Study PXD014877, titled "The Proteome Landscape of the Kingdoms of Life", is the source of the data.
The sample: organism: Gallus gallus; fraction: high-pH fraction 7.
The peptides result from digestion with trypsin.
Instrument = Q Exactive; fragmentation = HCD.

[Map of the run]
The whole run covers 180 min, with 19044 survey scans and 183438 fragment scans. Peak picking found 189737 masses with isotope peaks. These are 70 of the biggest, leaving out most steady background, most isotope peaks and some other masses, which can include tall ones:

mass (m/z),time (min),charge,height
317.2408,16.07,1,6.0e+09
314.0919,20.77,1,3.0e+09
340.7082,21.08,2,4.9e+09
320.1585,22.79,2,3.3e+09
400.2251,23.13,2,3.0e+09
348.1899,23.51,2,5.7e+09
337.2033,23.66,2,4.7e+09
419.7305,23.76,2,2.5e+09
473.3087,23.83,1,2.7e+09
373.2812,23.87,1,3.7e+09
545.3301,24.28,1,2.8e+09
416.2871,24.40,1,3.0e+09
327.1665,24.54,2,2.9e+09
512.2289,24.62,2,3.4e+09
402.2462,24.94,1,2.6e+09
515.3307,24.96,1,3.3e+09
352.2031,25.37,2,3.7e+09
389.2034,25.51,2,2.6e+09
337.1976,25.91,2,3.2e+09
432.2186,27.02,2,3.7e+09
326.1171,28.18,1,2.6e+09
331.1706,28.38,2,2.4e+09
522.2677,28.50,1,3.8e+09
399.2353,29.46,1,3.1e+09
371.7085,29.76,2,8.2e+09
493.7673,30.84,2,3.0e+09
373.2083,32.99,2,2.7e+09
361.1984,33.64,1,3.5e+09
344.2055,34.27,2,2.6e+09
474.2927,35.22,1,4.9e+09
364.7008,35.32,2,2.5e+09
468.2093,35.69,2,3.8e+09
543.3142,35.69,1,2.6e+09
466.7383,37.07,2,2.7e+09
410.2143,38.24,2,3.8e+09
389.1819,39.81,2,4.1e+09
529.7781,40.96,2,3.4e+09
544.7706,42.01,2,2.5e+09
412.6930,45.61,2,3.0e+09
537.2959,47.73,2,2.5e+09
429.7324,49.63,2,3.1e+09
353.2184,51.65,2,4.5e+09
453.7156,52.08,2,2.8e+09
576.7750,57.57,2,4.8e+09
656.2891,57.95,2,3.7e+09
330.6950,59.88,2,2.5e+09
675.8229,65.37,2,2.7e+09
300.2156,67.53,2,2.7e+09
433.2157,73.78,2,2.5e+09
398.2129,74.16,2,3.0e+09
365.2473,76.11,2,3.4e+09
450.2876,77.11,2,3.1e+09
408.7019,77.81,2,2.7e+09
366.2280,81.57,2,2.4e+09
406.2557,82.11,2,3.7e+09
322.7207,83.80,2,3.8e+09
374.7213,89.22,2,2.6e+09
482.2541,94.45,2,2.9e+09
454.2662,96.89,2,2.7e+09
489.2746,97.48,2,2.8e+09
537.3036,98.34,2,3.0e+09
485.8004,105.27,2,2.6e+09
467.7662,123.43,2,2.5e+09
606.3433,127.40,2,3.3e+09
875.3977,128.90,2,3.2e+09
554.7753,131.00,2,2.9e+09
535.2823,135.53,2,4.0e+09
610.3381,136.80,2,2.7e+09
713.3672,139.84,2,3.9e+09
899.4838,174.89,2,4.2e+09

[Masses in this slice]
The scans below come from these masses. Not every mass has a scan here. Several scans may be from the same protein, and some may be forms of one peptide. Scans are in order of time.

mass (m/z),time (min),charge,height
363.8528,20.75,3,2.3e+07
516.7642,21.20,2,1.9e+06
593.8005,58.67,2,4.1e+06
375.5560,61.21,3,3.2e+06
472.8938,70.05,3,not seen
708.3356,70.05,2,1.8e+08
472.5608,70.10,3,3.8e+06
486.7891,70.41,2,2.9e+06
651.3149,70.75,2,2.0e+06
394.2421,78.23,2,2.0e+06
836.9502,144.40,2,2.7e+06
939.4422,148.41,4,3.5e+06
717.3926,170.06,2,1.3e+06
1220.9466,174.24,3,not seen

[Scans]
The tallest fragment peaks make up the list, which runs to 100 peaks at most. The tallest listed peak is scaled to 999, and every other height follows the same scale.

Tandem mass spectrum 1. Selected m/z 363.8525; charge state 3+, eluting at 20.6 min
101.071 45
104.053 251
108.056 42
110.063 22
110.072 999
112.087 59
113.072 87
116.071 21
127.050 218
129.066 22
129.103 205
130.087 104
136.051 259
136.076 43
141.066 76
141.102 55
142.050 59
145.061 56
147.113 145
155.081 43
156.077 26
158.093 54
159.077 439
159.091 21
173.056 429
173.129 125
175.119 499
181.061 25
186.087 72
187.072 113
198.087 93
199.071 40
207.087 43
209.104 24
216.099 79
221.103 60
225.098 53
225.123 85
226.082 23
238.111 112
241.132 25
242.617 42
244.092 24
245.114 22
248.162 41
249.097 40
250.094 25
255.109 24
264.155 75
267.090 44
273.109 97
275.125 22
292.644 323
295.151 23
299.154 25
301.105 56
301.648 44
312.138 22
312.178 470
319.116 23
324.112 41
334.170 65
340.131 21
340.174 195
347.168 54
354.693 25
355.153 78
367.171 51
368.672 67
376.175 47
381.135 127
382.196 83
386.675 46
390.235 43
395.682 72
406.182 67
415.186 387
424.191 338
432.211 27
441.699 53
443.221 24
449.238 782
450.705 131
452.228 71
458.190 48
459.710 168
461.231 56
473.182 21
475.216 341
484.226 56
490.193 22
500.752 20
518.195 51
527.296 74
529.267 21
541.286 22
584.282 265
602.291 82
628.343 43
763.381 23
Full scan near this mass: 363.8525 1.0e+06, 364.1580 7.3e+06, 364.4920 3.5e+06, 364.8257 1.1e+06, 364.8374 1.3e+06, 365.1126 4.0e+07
Fragment annotation:
147.113 → y1 +K
248.162 → y2 +T
529.267 → y4 +SH(+57.02)
763.381 → y6 +PH
382.196 → y6^2
461.231 → y8^2 +GT
340.174 → y9^3 +P
129.103 → y1-H2O
130.087 → y1-NH3
116.071 → y2-NH3^2
452.228 → y8-H2O^2
500.752 → y9-H2O^2
141.102 → a2
110.072 → imm(H)
Candidate: APGTPHSH(+57.02)TK (25%); or APGTPH(+57.02)SHTK (10%)
These differ only in where the modification sits.
Protein: Ribosomal protein L18 (Q6EE60), if the peptide is right

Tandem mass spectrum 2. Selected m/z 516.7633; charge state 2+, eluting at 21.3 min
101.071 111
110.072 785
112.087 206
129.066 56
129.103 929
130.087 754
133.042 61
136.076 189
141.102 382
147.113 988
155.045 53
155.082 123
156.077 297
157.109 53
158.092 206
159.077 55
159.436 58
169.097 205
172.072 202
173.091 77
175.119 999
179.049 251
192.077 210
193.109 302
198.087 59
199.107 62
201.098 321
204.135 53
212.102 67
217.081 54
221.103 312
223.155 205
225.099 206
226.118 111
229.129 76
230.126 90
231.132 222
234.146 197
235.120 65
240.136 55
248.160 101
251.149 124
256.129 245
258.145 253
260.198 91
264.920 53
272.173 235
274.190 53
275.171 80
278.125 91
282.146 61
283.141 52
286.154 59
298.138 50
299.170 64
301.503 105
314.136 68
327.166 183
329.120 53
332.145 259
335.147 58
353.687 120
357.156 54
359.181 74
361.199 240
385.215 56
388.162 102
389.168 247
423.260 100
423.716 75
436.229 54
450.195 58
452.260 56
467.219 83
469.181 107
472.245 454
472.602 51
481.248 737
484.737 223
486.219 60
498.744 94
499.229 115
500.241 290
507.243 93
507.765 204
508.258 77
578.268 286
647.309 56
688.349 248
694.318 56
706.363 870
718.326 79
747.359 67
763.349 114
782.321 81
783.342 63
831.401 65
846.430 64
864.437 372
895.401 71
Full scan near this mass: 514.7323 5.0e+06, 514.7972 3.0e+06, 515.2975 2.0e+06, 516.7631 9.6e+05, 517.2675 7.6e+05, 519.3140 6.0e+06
Fragment annotation:
147.113 → y1 +K
248.160 → y2 +T
385.215 → y3 +H
472.245 → y4 +S
706.363 → y6 +PH
353.687 → y6^2
864.437 → y8 +GT
481.248 → y9^2 +P
169.097 → b2 +AP
226.118 → b3 +G
327.166 → b4 +T
129.103 → y1-H2O
130.087 → y1-NH3
231.132 → y2-NH3
688.349 → y6-H2O
846.430 → y8-H2O
423.716 → y8-H2O^2
141.102 → a2
299.170 → a4
507.765 → precursor-H2O^2
508.258 → precursor-NH3^2
256.129 → internal-PGT
110.072 → imm(H)
Candidate: APGTPHSHTK (95%)
Protein: Ribosomal protein L18 (Q6EE60)

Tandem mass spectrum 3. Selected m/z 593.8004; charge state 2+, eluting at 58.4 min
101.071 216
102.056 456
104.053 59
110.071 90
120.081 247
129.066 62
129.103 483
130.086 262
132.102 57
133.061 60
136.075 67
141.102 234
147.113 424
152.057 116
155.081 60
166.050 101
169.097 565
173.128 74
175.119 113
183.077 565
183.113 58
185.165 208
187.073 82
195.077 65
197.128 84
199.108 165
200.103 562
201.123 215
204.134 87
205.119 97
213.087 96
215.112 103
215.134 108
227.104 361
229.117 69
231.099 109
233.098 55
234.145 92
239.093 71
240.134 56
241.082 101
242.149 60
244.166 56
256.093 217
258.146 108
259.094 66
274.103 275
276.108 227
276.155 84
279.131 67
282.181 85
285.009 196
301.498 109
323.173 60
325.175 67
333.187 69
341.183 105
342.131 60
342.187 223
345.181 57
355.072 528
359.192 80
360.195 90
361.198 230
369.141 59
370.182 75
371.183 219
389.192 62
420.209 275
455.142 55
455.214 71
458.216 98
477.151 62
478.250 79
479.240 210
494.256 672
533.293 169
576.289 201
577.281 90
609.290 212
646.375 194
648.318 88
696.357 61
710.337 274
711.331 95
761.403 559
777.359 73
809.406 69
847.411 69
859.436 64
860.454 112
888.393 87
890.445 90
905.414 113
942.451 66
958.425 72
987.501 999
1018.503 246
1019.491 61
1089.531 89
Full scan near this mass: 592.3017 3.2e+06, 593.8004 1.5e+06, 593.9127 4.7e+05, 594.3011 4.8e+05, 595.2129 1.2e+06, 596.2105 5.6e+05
Fragment annotation:
147.113 → y1 +K
234.145 → y2 +S
577.281 → y5 +VDE
648.318 → y6 +A
777.359 → y7 +E
389.192 → y7^2
905.414 → y8 +Q
1018.503 → y9 +L
1089.531 → y10 +A
169.097 → b2 +PA
282.181 → b3 +L
129.103 → y1-H2O
130.086 → y1-NH3
345.181 → y3-H2O
888.393 → y8-NH3
141.102 → a2
101.071 → imm(Q)
102.056 → imm(E)
Candidate: PALQEAVDESK (99%)
Protein: Glycophorin C (GYPC, A0A8V0ZEA3)

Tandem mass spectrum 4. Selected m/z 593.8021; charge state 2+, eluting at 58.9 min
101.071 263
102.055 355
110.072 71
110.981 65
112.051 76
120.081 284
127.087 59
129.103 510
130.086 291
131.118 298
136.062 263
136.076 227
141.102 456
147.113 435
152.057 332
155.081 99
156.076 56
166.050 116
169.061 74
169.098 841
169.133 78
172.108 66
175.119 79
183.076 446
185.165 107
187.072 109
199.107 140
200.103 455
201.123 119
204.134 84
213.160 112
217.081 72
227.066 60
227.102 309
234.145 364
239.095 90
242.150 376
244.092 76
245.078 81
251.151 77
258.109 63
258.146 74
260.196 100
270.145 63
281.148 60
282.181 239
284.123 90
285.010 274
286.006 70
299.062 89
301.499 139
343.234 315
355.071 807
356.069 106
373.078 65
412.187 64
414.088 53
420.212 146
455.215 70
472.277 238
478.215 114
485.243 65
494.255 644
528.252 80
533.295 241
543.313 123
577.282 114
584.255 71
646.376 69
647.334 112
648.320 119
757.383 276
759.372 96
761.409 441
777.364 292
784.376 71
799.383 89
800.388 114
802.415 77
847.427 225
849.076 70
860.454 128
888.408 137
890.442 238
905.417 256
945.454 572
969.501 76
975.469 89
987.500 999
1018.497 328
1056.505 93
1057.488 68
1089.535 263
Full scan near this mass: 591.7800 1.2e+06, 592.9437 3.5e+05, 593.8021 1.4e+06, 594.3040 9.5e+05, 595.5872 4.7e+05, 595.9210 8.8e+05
The same precursor as scan 3. Shared peaks include scan 3's y1, y2, y5, y6, y7, y8, y9 and y10.
Fragment annotation:
147.113 → y1 +K
234.145 → y2 +S
478.215 → y4 +DE
577.282 → y5 +V
648.320 → y6 +A
777.364 → y7 +E
905.417 → y8 +Q
1018.497 → y9 +L
1089.535 → y10 +A
169.098 → b2 +PA
282.181 → b3 +L
129.103 → y1-H2O
130.086 → y1-NH3
888.408 → y8-NH3
141.102 → a2
101.071 → imm(Q)
102.055 → imm(E)
Candidate: PALQEAVDESK (99%)
Protein: Glycophorin C (GYPC, A0A8V0ZEA3)

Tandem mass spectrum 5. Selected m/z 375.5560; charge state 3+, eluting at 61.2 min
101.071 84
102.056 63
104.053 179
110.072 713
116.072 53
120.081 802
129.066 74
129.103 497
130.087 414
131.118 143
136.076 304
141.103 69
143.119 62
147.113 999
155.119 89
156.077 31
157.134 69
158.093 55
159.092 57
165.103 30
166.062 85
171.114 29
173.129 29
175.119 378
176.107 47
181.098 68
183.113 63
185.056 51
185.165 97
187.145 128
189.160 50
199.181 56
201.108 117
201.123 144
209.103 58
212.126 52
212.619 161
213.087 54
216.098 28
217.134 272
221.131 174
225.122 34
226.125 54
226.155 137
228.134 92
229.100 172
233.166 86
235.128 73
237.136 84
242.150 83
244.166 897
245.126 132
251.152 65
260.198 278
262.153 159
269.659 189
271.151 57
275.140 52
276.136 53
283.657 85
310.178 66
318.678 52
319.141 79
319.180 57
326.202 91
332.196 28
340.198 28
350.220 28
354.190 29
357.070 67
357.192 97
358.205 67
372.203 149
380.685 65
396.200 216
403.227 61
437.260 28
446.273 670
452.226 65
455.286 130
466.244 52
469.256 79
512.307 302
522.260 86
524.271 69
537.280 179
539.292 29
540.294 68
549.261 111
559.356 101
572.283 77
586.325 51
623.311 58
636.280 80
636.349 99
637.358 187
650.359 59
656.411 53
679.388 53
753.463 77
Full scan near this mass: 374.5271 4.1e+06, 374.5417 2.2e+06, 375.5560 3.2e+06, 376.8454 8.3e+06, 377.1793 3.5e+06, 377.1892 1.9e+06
Fragment annotation:
175.119 → y1 +R
262.153 → y2 +S
446.273 → y4 +AL
559.356 → y5 +L
656.411 → y6 +P
753.463 → y7 +P
455.286 → y8^2 +R
512.307 → y9^2 +N
216.098 → b2 +TN
372.203 → b3 +R
469.256 → b4 +P
235.128 → b4^2
283.657 → b5^2 +P
679.388 → b6 +L
340.198 → b6^2
158.093 → y1-NH3
245.126 → y2-NH3
358.205 → y3-NH3
354.190 → b3-H2O
452.226 → b4-NH3
226.125 → b4-H2O^2
275.140 → b5-NH3^2
Candidate: TNRPPLALSR (99%)
Protein: Ribosomal protein L18 (Q6EE60)

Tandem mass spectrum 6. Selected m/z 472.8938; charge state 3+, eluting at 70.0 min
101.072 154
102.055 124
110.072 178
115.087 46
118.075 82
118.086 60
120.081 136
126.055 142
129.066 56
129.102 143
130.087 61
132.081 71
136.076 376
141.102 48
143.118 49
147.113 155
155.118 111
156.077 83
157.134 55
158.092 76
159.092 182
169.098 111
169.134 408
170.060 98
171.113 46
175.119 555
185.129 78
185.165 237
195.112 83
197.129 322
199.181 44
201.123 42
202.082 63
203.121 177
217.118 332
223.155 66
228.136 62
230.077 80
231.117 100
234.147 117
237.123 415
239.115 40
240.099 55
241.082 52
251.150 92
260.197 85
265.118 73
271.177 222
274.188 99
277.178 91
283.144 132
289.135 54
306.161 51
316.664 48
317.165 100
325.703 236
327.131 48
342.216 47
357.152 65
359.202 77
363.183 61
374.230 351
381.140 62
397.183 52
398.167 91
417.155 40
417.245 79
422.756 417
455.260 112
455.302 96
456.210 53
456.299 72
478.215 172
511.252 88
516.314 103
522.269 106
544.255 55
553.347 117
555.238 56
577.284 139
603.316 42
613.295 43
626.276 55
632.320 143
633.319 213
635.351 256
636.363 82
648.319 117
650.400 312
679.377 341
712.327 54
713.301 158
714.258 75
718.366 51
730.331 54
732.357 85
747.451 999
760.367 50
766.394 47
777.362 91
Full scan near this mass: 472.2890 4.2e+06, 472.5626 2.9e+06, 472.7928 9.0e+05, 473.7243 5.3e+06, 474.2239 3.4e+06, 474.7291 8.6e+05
Fragment annotation:
147.113 → y1 +K
234.147 → y2 +S
478.215 → y4 +DE
577.284 → y5 +V
648.319 → y6 +A
777.362 → y7 +E
230.077 → b2 +ND
327.131 → b3 +P
398.167 → b4 +A
511.252 → b5 +L
129.102 → y1-H2O
130.087 → y1-NH3
217.118 → y2-NH3
381.140 → b4-NH3
202.082 → a2
101.072 → imm(Q)
102.055 → imm(E)
Candidate: NDPALQEAVDESK selected as M+1 (90%)
Protein: Glycophorin C (GYPC, A0A8V0ZEA3)

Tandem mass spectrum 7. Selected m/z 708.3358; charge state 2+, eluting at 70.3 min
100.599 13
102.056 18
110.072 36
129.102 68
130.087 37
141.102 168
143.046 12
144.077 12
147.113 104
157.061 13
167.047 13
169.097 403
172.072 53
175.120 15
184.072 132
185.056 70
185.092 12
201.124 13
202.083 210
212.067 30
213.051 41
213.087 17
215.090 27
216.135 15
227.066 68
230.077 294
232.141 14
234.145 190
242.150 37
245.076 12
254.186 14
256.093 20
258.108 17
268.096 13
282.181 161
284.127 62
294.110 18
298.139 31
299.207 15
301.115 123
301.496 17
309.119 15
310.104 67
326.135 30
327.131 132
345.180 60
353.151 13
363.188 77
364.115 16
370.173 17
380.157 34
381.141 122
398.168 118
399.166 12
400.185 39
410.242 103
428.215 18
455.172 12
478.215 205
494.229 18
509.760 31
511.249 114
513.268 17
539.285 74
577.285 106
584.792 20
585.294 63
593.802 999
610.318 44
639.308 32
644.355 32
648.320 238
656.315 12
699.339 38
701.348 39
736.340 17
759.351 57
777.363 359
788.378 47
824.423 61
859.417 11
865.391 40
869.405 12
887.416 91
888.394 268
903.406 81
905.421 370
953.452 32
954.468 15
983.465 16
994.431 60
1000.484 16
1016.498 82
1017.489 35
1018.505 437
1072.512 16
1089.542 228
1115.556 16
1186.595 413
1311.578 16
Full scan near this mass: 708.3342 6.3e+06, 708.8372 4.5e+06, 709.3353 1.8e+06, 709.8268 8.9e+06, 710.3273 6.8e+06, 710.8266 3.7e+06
Relative to scan 4, the neutral mass is about 229.07 Da heavier. The peaks in common include that scan's y2, y4, y5, y6, y7, y8, y9 and y10. Moved by the same mass: that scan's b2 to 398.168 (b4 here), b3 to 511.249 (b5 here).
Fragment annotation:
147.113 → y1 +K
234.145 → y2 +S
363.188 → y3 +E
478.215 → y4 +D
577.285 → y5 +V
648.320 → y6 +A
777.363 → y7 +E
905.421 → y8 +Q
1018.505 → y9 +L
509.760 → y9^2
1089.542 → y10 +A
1186.595 → y11 +P
593.802 → y11^2
230.077 → b2 +ND
327.131 → b3 +P
398.168 → b4 +A
511.249 → b5 +L
639.308 → b6 +Q
129.102 → y1-H2O
130.087 → y1-NH3
216.135 → y2-H2O
345.180 → y3-H2O
759.351 → y7-H2O
887.416 → y8-H2O
888.394 → y8-NH3
1072.512 → y10-NH3
584.792 → y11-H2O^2
585.294 → y11-NH3^2
212.067 → b2-H2O
213.051 → b2-NH3
309.119 → b3-H2O
310.104 → b3-NH3
380.157 → b4-H2O
381.141 → b4-NH3
494.229 → b5-NH3
202.083 → a2
370.173 → a4
141.102 → internal-PA-CO
169.097 → internal-PA
185.092 → internal-DP-CO
213.087 → internal-DP
227.066 → internal-DE-H2O
242.150 → internal-LQ
245.076 → internal-DE
258.108 → internal-QE
282.181 → internal-PAL
284.127 → internal-DPA
410.242 → internal-PALQ
428.215 → internal-QEAV
539.285 → internal-PALQE
610.318 → internal-PALQEA
102.056 → imm(E)
Candidate: NDPALQEAVDESK (99%)
Protein: Glycophorin C (GYPC, A0A8V0ZEA3)

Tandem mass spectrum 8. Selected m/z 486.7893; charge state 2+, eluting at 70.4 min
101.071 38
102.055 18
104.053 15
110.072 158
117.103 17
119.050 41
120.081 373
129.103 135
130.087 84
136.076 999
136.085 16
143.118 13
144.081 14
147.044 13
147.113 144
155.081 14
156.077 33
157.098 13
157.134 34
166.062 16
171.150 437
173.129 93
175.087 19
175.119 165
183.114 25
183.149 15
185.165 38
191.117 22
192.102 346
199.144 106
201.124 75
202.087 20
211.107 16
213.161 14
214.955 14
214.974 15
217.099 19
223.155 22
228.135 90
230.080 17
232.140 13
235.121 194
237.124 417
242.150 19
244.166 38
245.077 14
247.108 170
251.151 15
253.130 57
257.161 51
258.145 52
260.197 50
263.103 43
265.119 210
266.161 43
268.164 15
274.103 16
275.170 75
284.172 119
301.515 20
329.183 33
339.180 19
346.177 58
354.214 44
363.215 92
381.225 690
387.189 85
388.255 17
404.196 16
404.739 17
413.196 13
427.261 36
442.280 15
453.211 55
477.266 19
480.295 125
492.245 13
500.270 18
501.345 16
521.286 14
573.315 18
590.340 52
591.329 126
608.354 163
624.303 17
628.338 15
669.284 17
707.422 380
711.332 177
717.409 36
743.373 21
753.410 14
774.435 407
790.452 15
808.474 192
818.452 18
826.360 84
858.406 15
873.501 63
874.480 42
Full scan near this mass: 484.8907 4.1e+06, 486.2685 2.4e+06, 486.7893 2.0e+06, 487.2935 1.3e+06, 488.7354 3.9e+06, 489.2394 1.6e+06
Fragment annotation:
147.113 → y1 +K
275.170 → y2 +Q
388.255 → y3 +I
501.345 → y4 +L
717.409 → y6 +SE
774.435 → y7 +G
873.501 → y8 +V
199.144 → b2 +VV
129.103 → y1-H2O
130.087 → y1-NH3
257.161 → y2-H2O
258.145 → y2-NH3
171.150 → a2
101.071 → imm(Q)
102.055 → imm(E)
Candidate: VVGSELIQK (95%)
Protein: 26S proteasome regulatory subunit 4 (PSMC1, Q90732) (or a close relative)

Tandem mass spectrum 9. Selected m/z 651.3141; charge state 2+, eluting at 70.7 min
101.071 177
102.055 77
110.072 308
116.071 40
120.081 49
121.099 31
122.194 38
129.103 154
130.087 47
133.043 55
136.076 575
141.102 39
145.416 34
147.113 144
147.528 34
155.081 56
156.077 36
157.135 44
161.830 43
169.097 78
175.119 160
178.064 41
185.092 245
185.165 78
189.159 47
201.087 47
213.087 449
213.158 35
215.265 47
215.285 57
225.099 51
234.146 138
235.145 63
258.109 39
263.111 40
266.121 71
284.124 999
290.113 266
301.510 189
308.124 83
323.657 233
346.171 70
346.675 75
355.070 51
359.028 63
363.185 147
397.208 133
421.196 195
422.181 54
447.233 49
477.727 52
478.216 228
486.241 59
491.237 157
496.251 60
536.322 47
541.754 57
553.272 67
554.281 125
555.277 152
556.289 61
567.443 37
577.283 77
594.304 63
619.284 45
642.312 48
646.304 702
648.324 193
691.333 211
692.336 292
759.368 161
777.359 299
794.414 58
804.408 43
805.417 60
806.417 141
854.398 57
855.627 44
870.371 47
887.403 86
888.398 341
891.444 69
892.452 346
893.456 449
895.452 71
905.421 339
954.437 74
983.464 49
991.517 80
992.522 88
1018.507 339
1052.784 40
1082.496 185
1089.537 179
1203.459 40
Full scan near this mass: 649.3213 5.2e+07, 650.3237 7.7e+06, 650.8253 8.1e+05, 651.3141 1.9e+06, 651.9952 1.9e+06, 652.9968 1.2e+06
Relative to scan 7, this peptide measures about 114.04 Da lighter. The peaks in common include that scan's y3, y4, y5, y6, y7, y8, y9 and y10. Moved by the same mass: that scan's b3 to 213.087 (b2 here), b4 to 284.124 (b3 here), b5 to 397.208 (b4 here).
Fragment annotation:
147.113 → y1 +K
234.146 → y2 +S
363.185 → y3 +E
478.216 → y4 +D
577.283 → y5 +V
648.324 → y6 +A
777.359 → y7 +E
905.421 → y8 +Q
1018.507 → y9 +L
1089.537 → y10 +A
213.087 → b2 +DP
284.124 → b3 +A
397.208 → b4 +L
129.103 → y1-H2O
130.087 → y1-NH3
887.403 → y8-H2O
888.398 → y8-NH3
185.092 → a2
642.312 → precursor-H2O^2
101.071 → imm(Q)
102.055 → imm(E)
Candidate: DPALQEAVDESK (99%)
Protein: Glycophorin C (GYPC, A0A8V0ZEA3)

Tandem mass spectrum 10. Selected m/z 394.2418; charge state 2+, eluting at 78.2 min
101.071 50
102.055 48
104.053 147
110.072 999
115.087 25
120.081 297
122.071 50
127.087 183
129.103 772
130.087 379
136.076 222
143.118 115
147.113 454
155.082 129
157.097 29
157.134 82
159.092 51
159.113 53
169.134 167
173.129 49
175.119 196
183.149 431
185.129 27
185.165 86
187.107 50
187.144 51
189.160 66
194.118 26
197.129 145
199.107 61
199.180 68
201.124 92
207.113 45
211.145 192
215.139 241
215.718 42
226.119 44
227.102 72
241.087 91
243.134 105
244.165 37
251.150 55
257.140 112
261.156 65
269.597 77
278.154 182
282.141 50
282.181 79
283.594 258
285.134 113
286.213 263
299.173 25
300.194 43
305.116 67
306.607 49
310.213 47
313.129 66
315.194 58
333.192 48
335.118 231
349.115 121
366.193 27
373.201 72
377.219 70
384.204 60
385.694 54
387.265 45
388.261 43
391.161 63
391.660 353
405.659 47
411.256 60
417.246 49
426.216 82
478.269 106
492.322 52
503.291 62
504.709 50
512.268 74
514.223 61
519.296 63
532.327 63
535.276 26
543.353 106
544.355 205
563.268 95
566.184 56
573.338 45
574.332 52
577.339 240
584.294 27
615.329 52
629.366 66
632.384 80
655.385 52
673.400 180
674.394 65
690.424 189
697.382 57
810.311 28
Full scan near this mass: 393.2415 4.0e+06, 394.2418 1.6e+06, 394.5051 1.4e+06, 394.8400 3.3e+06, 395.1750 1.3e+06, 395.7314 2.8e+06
Fragment annotation:
147.113 → y1 +K
278.154 → y2 +M
377.219 → y3 +V
478.269 → y4 +T
577.339 → y5 +V
690.424 → y6 +L
211.145 → b2 +PL
310.213 → b3 +V
411.256 → b4 +T
129.103 → y1-H2O
130.087 → y1-NH3
673.400 → y6-NH3
492.322 → b5-H2O
183.149 → a2
282.181 → internal-VTV-H2O
300.194 → internal-VTV
104.053 → imm(M)
Candidate: PLVTVMK (98%)
Protein: 26S proteasome regulatory subunit 4 (PSMC1, Q90732)

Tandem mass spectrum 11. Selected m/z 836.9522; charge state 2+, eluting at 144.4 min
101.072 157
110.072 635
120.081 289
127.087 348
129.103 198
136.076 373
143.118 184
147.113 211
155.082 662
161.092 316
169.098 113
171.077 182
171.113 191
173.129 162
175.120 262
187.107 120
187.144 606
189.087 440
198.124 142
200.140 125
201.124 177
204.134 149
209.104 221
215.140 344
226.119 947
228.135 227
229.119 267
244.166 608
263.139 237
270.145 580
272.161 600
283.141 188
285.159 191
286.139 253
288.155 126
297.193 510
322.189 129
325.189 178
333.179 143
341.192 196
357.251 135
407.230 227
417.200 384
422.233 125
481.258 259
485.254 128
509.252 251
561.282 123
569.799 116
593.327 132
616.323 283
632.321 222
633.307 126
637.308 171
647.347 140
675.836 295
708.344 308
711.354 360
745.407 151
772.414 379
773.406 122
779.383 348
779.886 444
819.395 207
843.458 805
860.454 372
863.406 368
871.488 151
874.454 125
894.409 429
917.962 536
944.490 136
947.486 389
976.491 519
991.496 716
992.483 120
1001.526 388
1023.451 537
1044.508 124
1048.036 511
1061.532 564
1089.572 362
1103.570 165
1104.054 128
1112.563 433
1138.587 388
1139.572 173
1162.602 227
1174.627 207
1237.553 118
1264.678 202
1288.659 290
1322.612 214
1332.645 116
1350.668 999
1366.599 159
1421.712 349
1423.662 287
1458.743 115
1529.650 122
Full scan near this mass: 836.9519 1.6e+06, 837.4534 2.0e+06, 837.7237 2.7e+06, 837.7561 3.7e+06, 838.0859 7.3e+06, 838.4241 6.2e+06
Fragment annotation:
147.113 → y1 +K
244.166 → y2 +P
407.230 → y3 +Y
860.454 → y7
947.486 → y8 +S
1061.532 → y9 +N
1288.659 → y11 +NL
215.140 → b2 +TL
272.161 → b3 +G
129.103 → y1-H2O
1044.508 → y9-NH3
187.144 → a2
136.076 → imm(Y)
Candidate: TLGLNLNSPENLYPK (99%)
Protein: CCR4-NOT transcription complex subunit 2 (CNOT2, Q9NZN8, Homo sapiens)

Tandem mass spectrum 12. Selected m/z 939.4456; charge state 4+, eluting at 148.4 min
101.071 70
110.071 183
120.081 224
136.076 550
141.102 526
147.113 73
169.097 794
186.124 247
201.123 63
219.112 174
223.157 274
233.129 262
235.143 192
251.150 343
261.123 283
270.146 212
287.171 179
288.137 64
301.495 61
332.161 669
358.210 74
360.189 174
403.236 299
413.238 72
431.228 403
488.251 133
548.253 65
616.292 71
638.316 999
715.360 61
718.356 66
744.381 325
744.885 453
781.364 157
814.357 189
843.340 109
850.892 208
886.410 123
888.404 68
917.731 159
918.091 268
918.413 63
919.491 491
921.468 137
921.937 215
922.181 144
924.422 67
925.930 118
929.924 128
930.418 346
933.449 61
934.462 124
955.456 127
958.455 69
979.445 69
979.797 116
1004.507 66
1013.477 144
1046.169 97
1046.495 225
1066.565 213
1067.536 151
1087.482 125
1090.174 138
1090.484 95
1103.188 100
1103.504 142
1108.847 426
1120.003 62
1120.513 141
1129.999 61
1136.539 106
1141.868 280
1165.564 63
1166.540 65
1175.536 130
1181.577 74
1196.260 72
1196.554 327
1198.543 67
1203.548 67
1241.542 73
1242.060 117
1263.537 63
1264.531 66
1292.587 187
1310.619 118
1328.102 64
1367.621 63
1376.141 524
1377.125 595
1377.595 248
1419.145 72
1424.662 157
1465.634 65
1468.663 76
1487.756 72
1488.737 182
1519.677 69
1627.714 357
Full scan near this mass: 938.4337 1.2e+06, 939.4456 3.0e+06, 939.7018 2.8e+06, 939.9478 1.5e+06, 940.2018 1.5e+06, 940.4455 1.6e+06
Fragment annotation:
147.113 → y1 +K
638.316 → y6
919.491 → y9 +PAL
1066.565 → y10 +F
1181.577 → y11 +D
1310.619 → y12 +E
1424.662 → y13 +N
781.364 → y14^2 +H
1120.003 → y20^2
1108.847 → y30^3
1141.868 → y31^3 +V
169.097 → b2 +AP
332.161 → b3 +Y
431.228 → b4 +V
488.251 → b5 +G
1203.548 → b33^3
1175.536 → y21-NH3^2
141.102 → a2
403.236 → a4
360.189 → internal-PYV
101.071 → imm(Q)
110.071 → imm(H)
120.081 → imm(F)
136.076 → imm(Y)
1120.513 → y20^2 isotope
Candidate: APYVGM(+15.99)VTKPANE(+14.02)QSQDFSIHNEDFPALPGSSYK (25%); or APYVGM(+15.99)VTKPANEQSQD(+14.02)FSIHNEDFPALPGSSYK (5%)
These differ only in where the modification sits.
Protein: CCR4-NOT transcription complex subunit 2 (CNOT2, Q9NZN8, Homo sapiens), if the peptide is right

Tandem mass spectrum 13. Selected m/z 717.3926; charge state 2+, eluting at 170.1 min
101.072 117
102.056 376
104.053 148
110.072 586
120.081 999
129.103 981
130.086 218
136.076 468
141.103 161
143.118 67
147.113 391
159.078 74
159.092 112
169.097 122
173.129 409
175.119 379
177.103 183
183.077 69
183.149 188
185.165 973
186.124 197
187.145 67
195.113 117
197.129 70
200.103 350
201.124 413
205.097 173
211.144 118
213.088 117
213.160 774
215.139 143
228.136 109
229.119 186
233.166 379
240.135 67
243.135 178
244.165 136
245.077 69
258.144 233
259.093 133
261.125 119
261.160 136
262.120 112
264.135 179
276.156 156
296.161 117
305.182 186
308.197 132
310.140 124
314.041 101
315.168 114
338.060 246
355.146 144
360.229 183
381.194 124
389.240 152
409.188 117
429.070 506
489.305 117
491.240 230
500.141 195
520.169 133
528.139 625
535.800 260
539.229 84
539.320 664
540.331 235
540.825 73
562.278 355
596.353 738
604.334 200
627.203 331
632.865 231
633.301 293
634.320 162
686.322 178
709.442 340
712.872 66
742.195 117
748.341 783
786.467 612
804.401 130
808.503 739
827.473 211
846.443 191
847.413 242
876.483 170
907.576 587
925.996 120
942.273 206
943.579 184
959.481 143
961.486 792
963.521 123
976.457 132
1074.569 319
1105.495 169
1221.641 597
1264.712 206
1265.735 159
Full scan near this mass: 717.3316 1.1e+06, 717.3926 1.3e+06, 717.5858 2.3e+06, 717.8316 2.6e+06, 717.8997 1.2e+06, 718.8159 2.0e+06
Fragment annotation:
147.113 → y1 +K
305.182 → y3 +GT
489.305 → y5 +AI
604.334 → y6 +D
961.486 → y9 +DEI
1074.569 → y10 +I
1221.641 → y11 +F
213.160 → b2 +IV
360.229 → b3 +F
129.103 → y1-H2O
130.086 → y1-NH3
185.165 → a2
102.056 → imm(E)
120.081 → imm(F)
Candidate: IVFIDEIDAIGTK (90%)
Protein: 26S proteasome regulatory subunit 4 (PSMC1, Q90732) (or a close relative)

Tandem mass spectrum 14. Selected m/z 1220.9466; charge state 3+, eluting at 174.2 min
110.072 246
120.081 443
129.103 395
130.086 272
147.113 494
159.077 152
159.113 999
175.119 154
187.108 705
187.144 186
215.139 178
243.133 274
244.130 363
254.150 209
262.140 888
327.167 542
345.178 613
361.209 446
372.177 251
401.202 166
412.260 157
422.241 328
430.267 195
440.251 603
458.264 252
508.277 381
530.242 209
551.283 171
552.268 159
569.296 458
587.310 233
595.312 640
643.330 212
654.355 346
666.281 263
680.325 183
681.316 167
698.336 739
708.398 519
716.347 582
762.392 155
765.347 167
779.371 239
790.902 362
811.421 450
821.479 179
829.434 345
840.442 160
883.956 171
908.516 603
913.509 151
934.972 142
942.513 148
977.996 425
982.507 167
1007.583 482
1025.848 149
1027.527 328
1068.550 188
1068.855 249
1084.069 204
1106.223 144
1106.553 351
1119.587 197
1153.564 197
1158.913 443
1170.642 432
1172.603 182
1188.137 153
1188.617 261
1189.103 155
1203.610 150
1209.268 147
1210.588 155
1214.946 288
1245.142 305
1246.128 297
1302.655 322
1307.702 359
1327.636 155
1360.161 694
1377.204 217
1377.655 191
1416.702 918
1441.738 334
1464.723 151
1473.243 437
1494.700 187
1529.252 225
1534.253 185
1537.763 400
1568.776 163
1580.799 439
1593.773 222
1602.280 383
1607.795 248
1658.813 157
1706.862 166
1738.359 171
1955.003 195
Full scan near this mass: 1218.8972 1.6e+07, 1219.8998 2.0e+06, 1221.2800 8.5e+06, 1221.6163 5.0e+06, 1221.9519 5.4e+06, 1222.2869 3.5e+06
Fragment annotation:
147.113 → y1 +K
262.140 → y2 +D
361.209 → y3 +V
508.277 → y4 +F
595.312 → y5 +S
708.398 → y6 +L
821.479 → y7 +I
908.516 → y8 +S
1007.583 → y9 +V
1170.642 → y10 +Y
1307.702 → y11 +H
654.355 → y11^2
762.392 → y13^2 +SE
1580.799 → y14 +G
790.902 → y14^2
840.442 → y15^2 +V
883.956 → y16^2 +S
1955.003 → y18 +ST
977.996 → y18^2
1027.527 → y19^2 +V
1084.069 → y20^2 +I
1119.587 → y21^2 +A
1245.142 → y23^2 +NH
1302.655 → y24^2 +D
1360.161 → y25^2 +D
1416.702 → y26^2 +I
1473.243 → y27^2 +I
1537.763 → y28^2 +E
1602.280 → y29^2 +E
1158.913 → y32^3 +GTL
187.108 → b2 +SV
244.130 → b3 +G
345.178 → b4 +T
458.264 → b5 +L
587.310 → b6 +E
716.347 → b7 +E
829.434 → b8 +I
942.513 → b9 +I
1494.700 → b14
1607.795 → b15 +I
1706.862 → b16 +V
1327.636 → b25^2
129.103 → y1-H2O
130.086 → y1-NH3
1464.723 → y27-NH3^2
1529.252 → y28-NH3^2
1593.773 → y29-NH3^2
327.167 → b4-H2O
440.251 → b5-H2O
569.296 → b6-H2O
698.336 → b7-H2O
811.421 → b8-H2O
1568.776 → b30-NH3^2
159.113 → a2
430.267 → a5
1214.946 → precursor-H2O^3
159.077 → internal-GT
187.144 → internal-TL-CO
215.139 → internal-TL
243.133 → internal-LE
372.177 → internal-LEE
401.202 → internal-GTLE
110.072 → imm(H)
120.081 → imm(F)
Candidate: SVGTLEEIIDDNHAIVSTSVGSEHYVSILSFVDK (99%)
Protein: 26S proteasome regulatory subunit 4 (PSMC1, Q90732)

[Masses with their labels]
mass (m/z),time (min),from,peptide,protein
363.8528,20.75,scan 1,APGTPHSH(+57.02)TK (only a guess),"Ribosomal protein L18 (Q6EE60), if the peptide is right"
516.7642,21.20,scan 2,APGTPHSHTK,Ribosomal protein L18 (Q6EE60)
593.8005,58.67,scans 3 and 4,PALQEAVDESK,GYPC
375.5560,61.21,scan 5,TNRPPLALSR,Ribosomal protein L18 (Q6EE60)
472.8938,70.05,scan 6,NDPALQEAVDESK selected as M+1,GYPC
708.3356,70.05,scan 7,NDPALQEAVDESK,GYPC
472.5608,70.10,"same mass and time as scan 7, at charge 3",NDPALQEAVDESK,GYPC
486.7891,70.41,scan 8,VVGSELIQK,PSMC1 (or a close relative)
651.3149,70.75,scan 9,DPALQEAVDESK,GYPC
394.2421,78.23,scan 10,PLVTVMK,PSMC1
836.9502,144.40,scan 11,TLGLNLNSPENLYPK,CNOT2
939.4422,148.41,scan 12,APYVGM(+15.99)VTKPANE(+14.02)QSQDFSIHNEDFPALPGSSYK (only a guess),"CNOT2, if the peptide is right"
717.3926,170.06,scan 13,IVFIDEIDAIGTK,PSMC1 (or a close relative)
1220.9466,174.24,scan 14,SVGTLEEIIDDNHAIVSTSVGSEHYVSILSFVDK,PSMC1

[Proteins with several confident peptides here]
- Scans 2 and 5: 2 peptides of Ribosomal protein L18 (Q6EE60). These scans cover residues 43-52 and 142-151 of its 166 residues. Scan 1 may belong here too.
- Scans 3, 4, 6, 7 and 9: 3 peptides of Glycophorin C (GYPC, A0A8V0ZEA3). These scans cover residues 97-109 of its 114 residues.
- Scans 8, 10, 13 and 14: 4 peptides of 26S proteasome regulatory subunit 4 (PSMC1, Q90732). These scans cover residues 108-141, 169-175, 250-258 and 281-293 of its 440 residues. 2 of the peptides could also come from a close relative.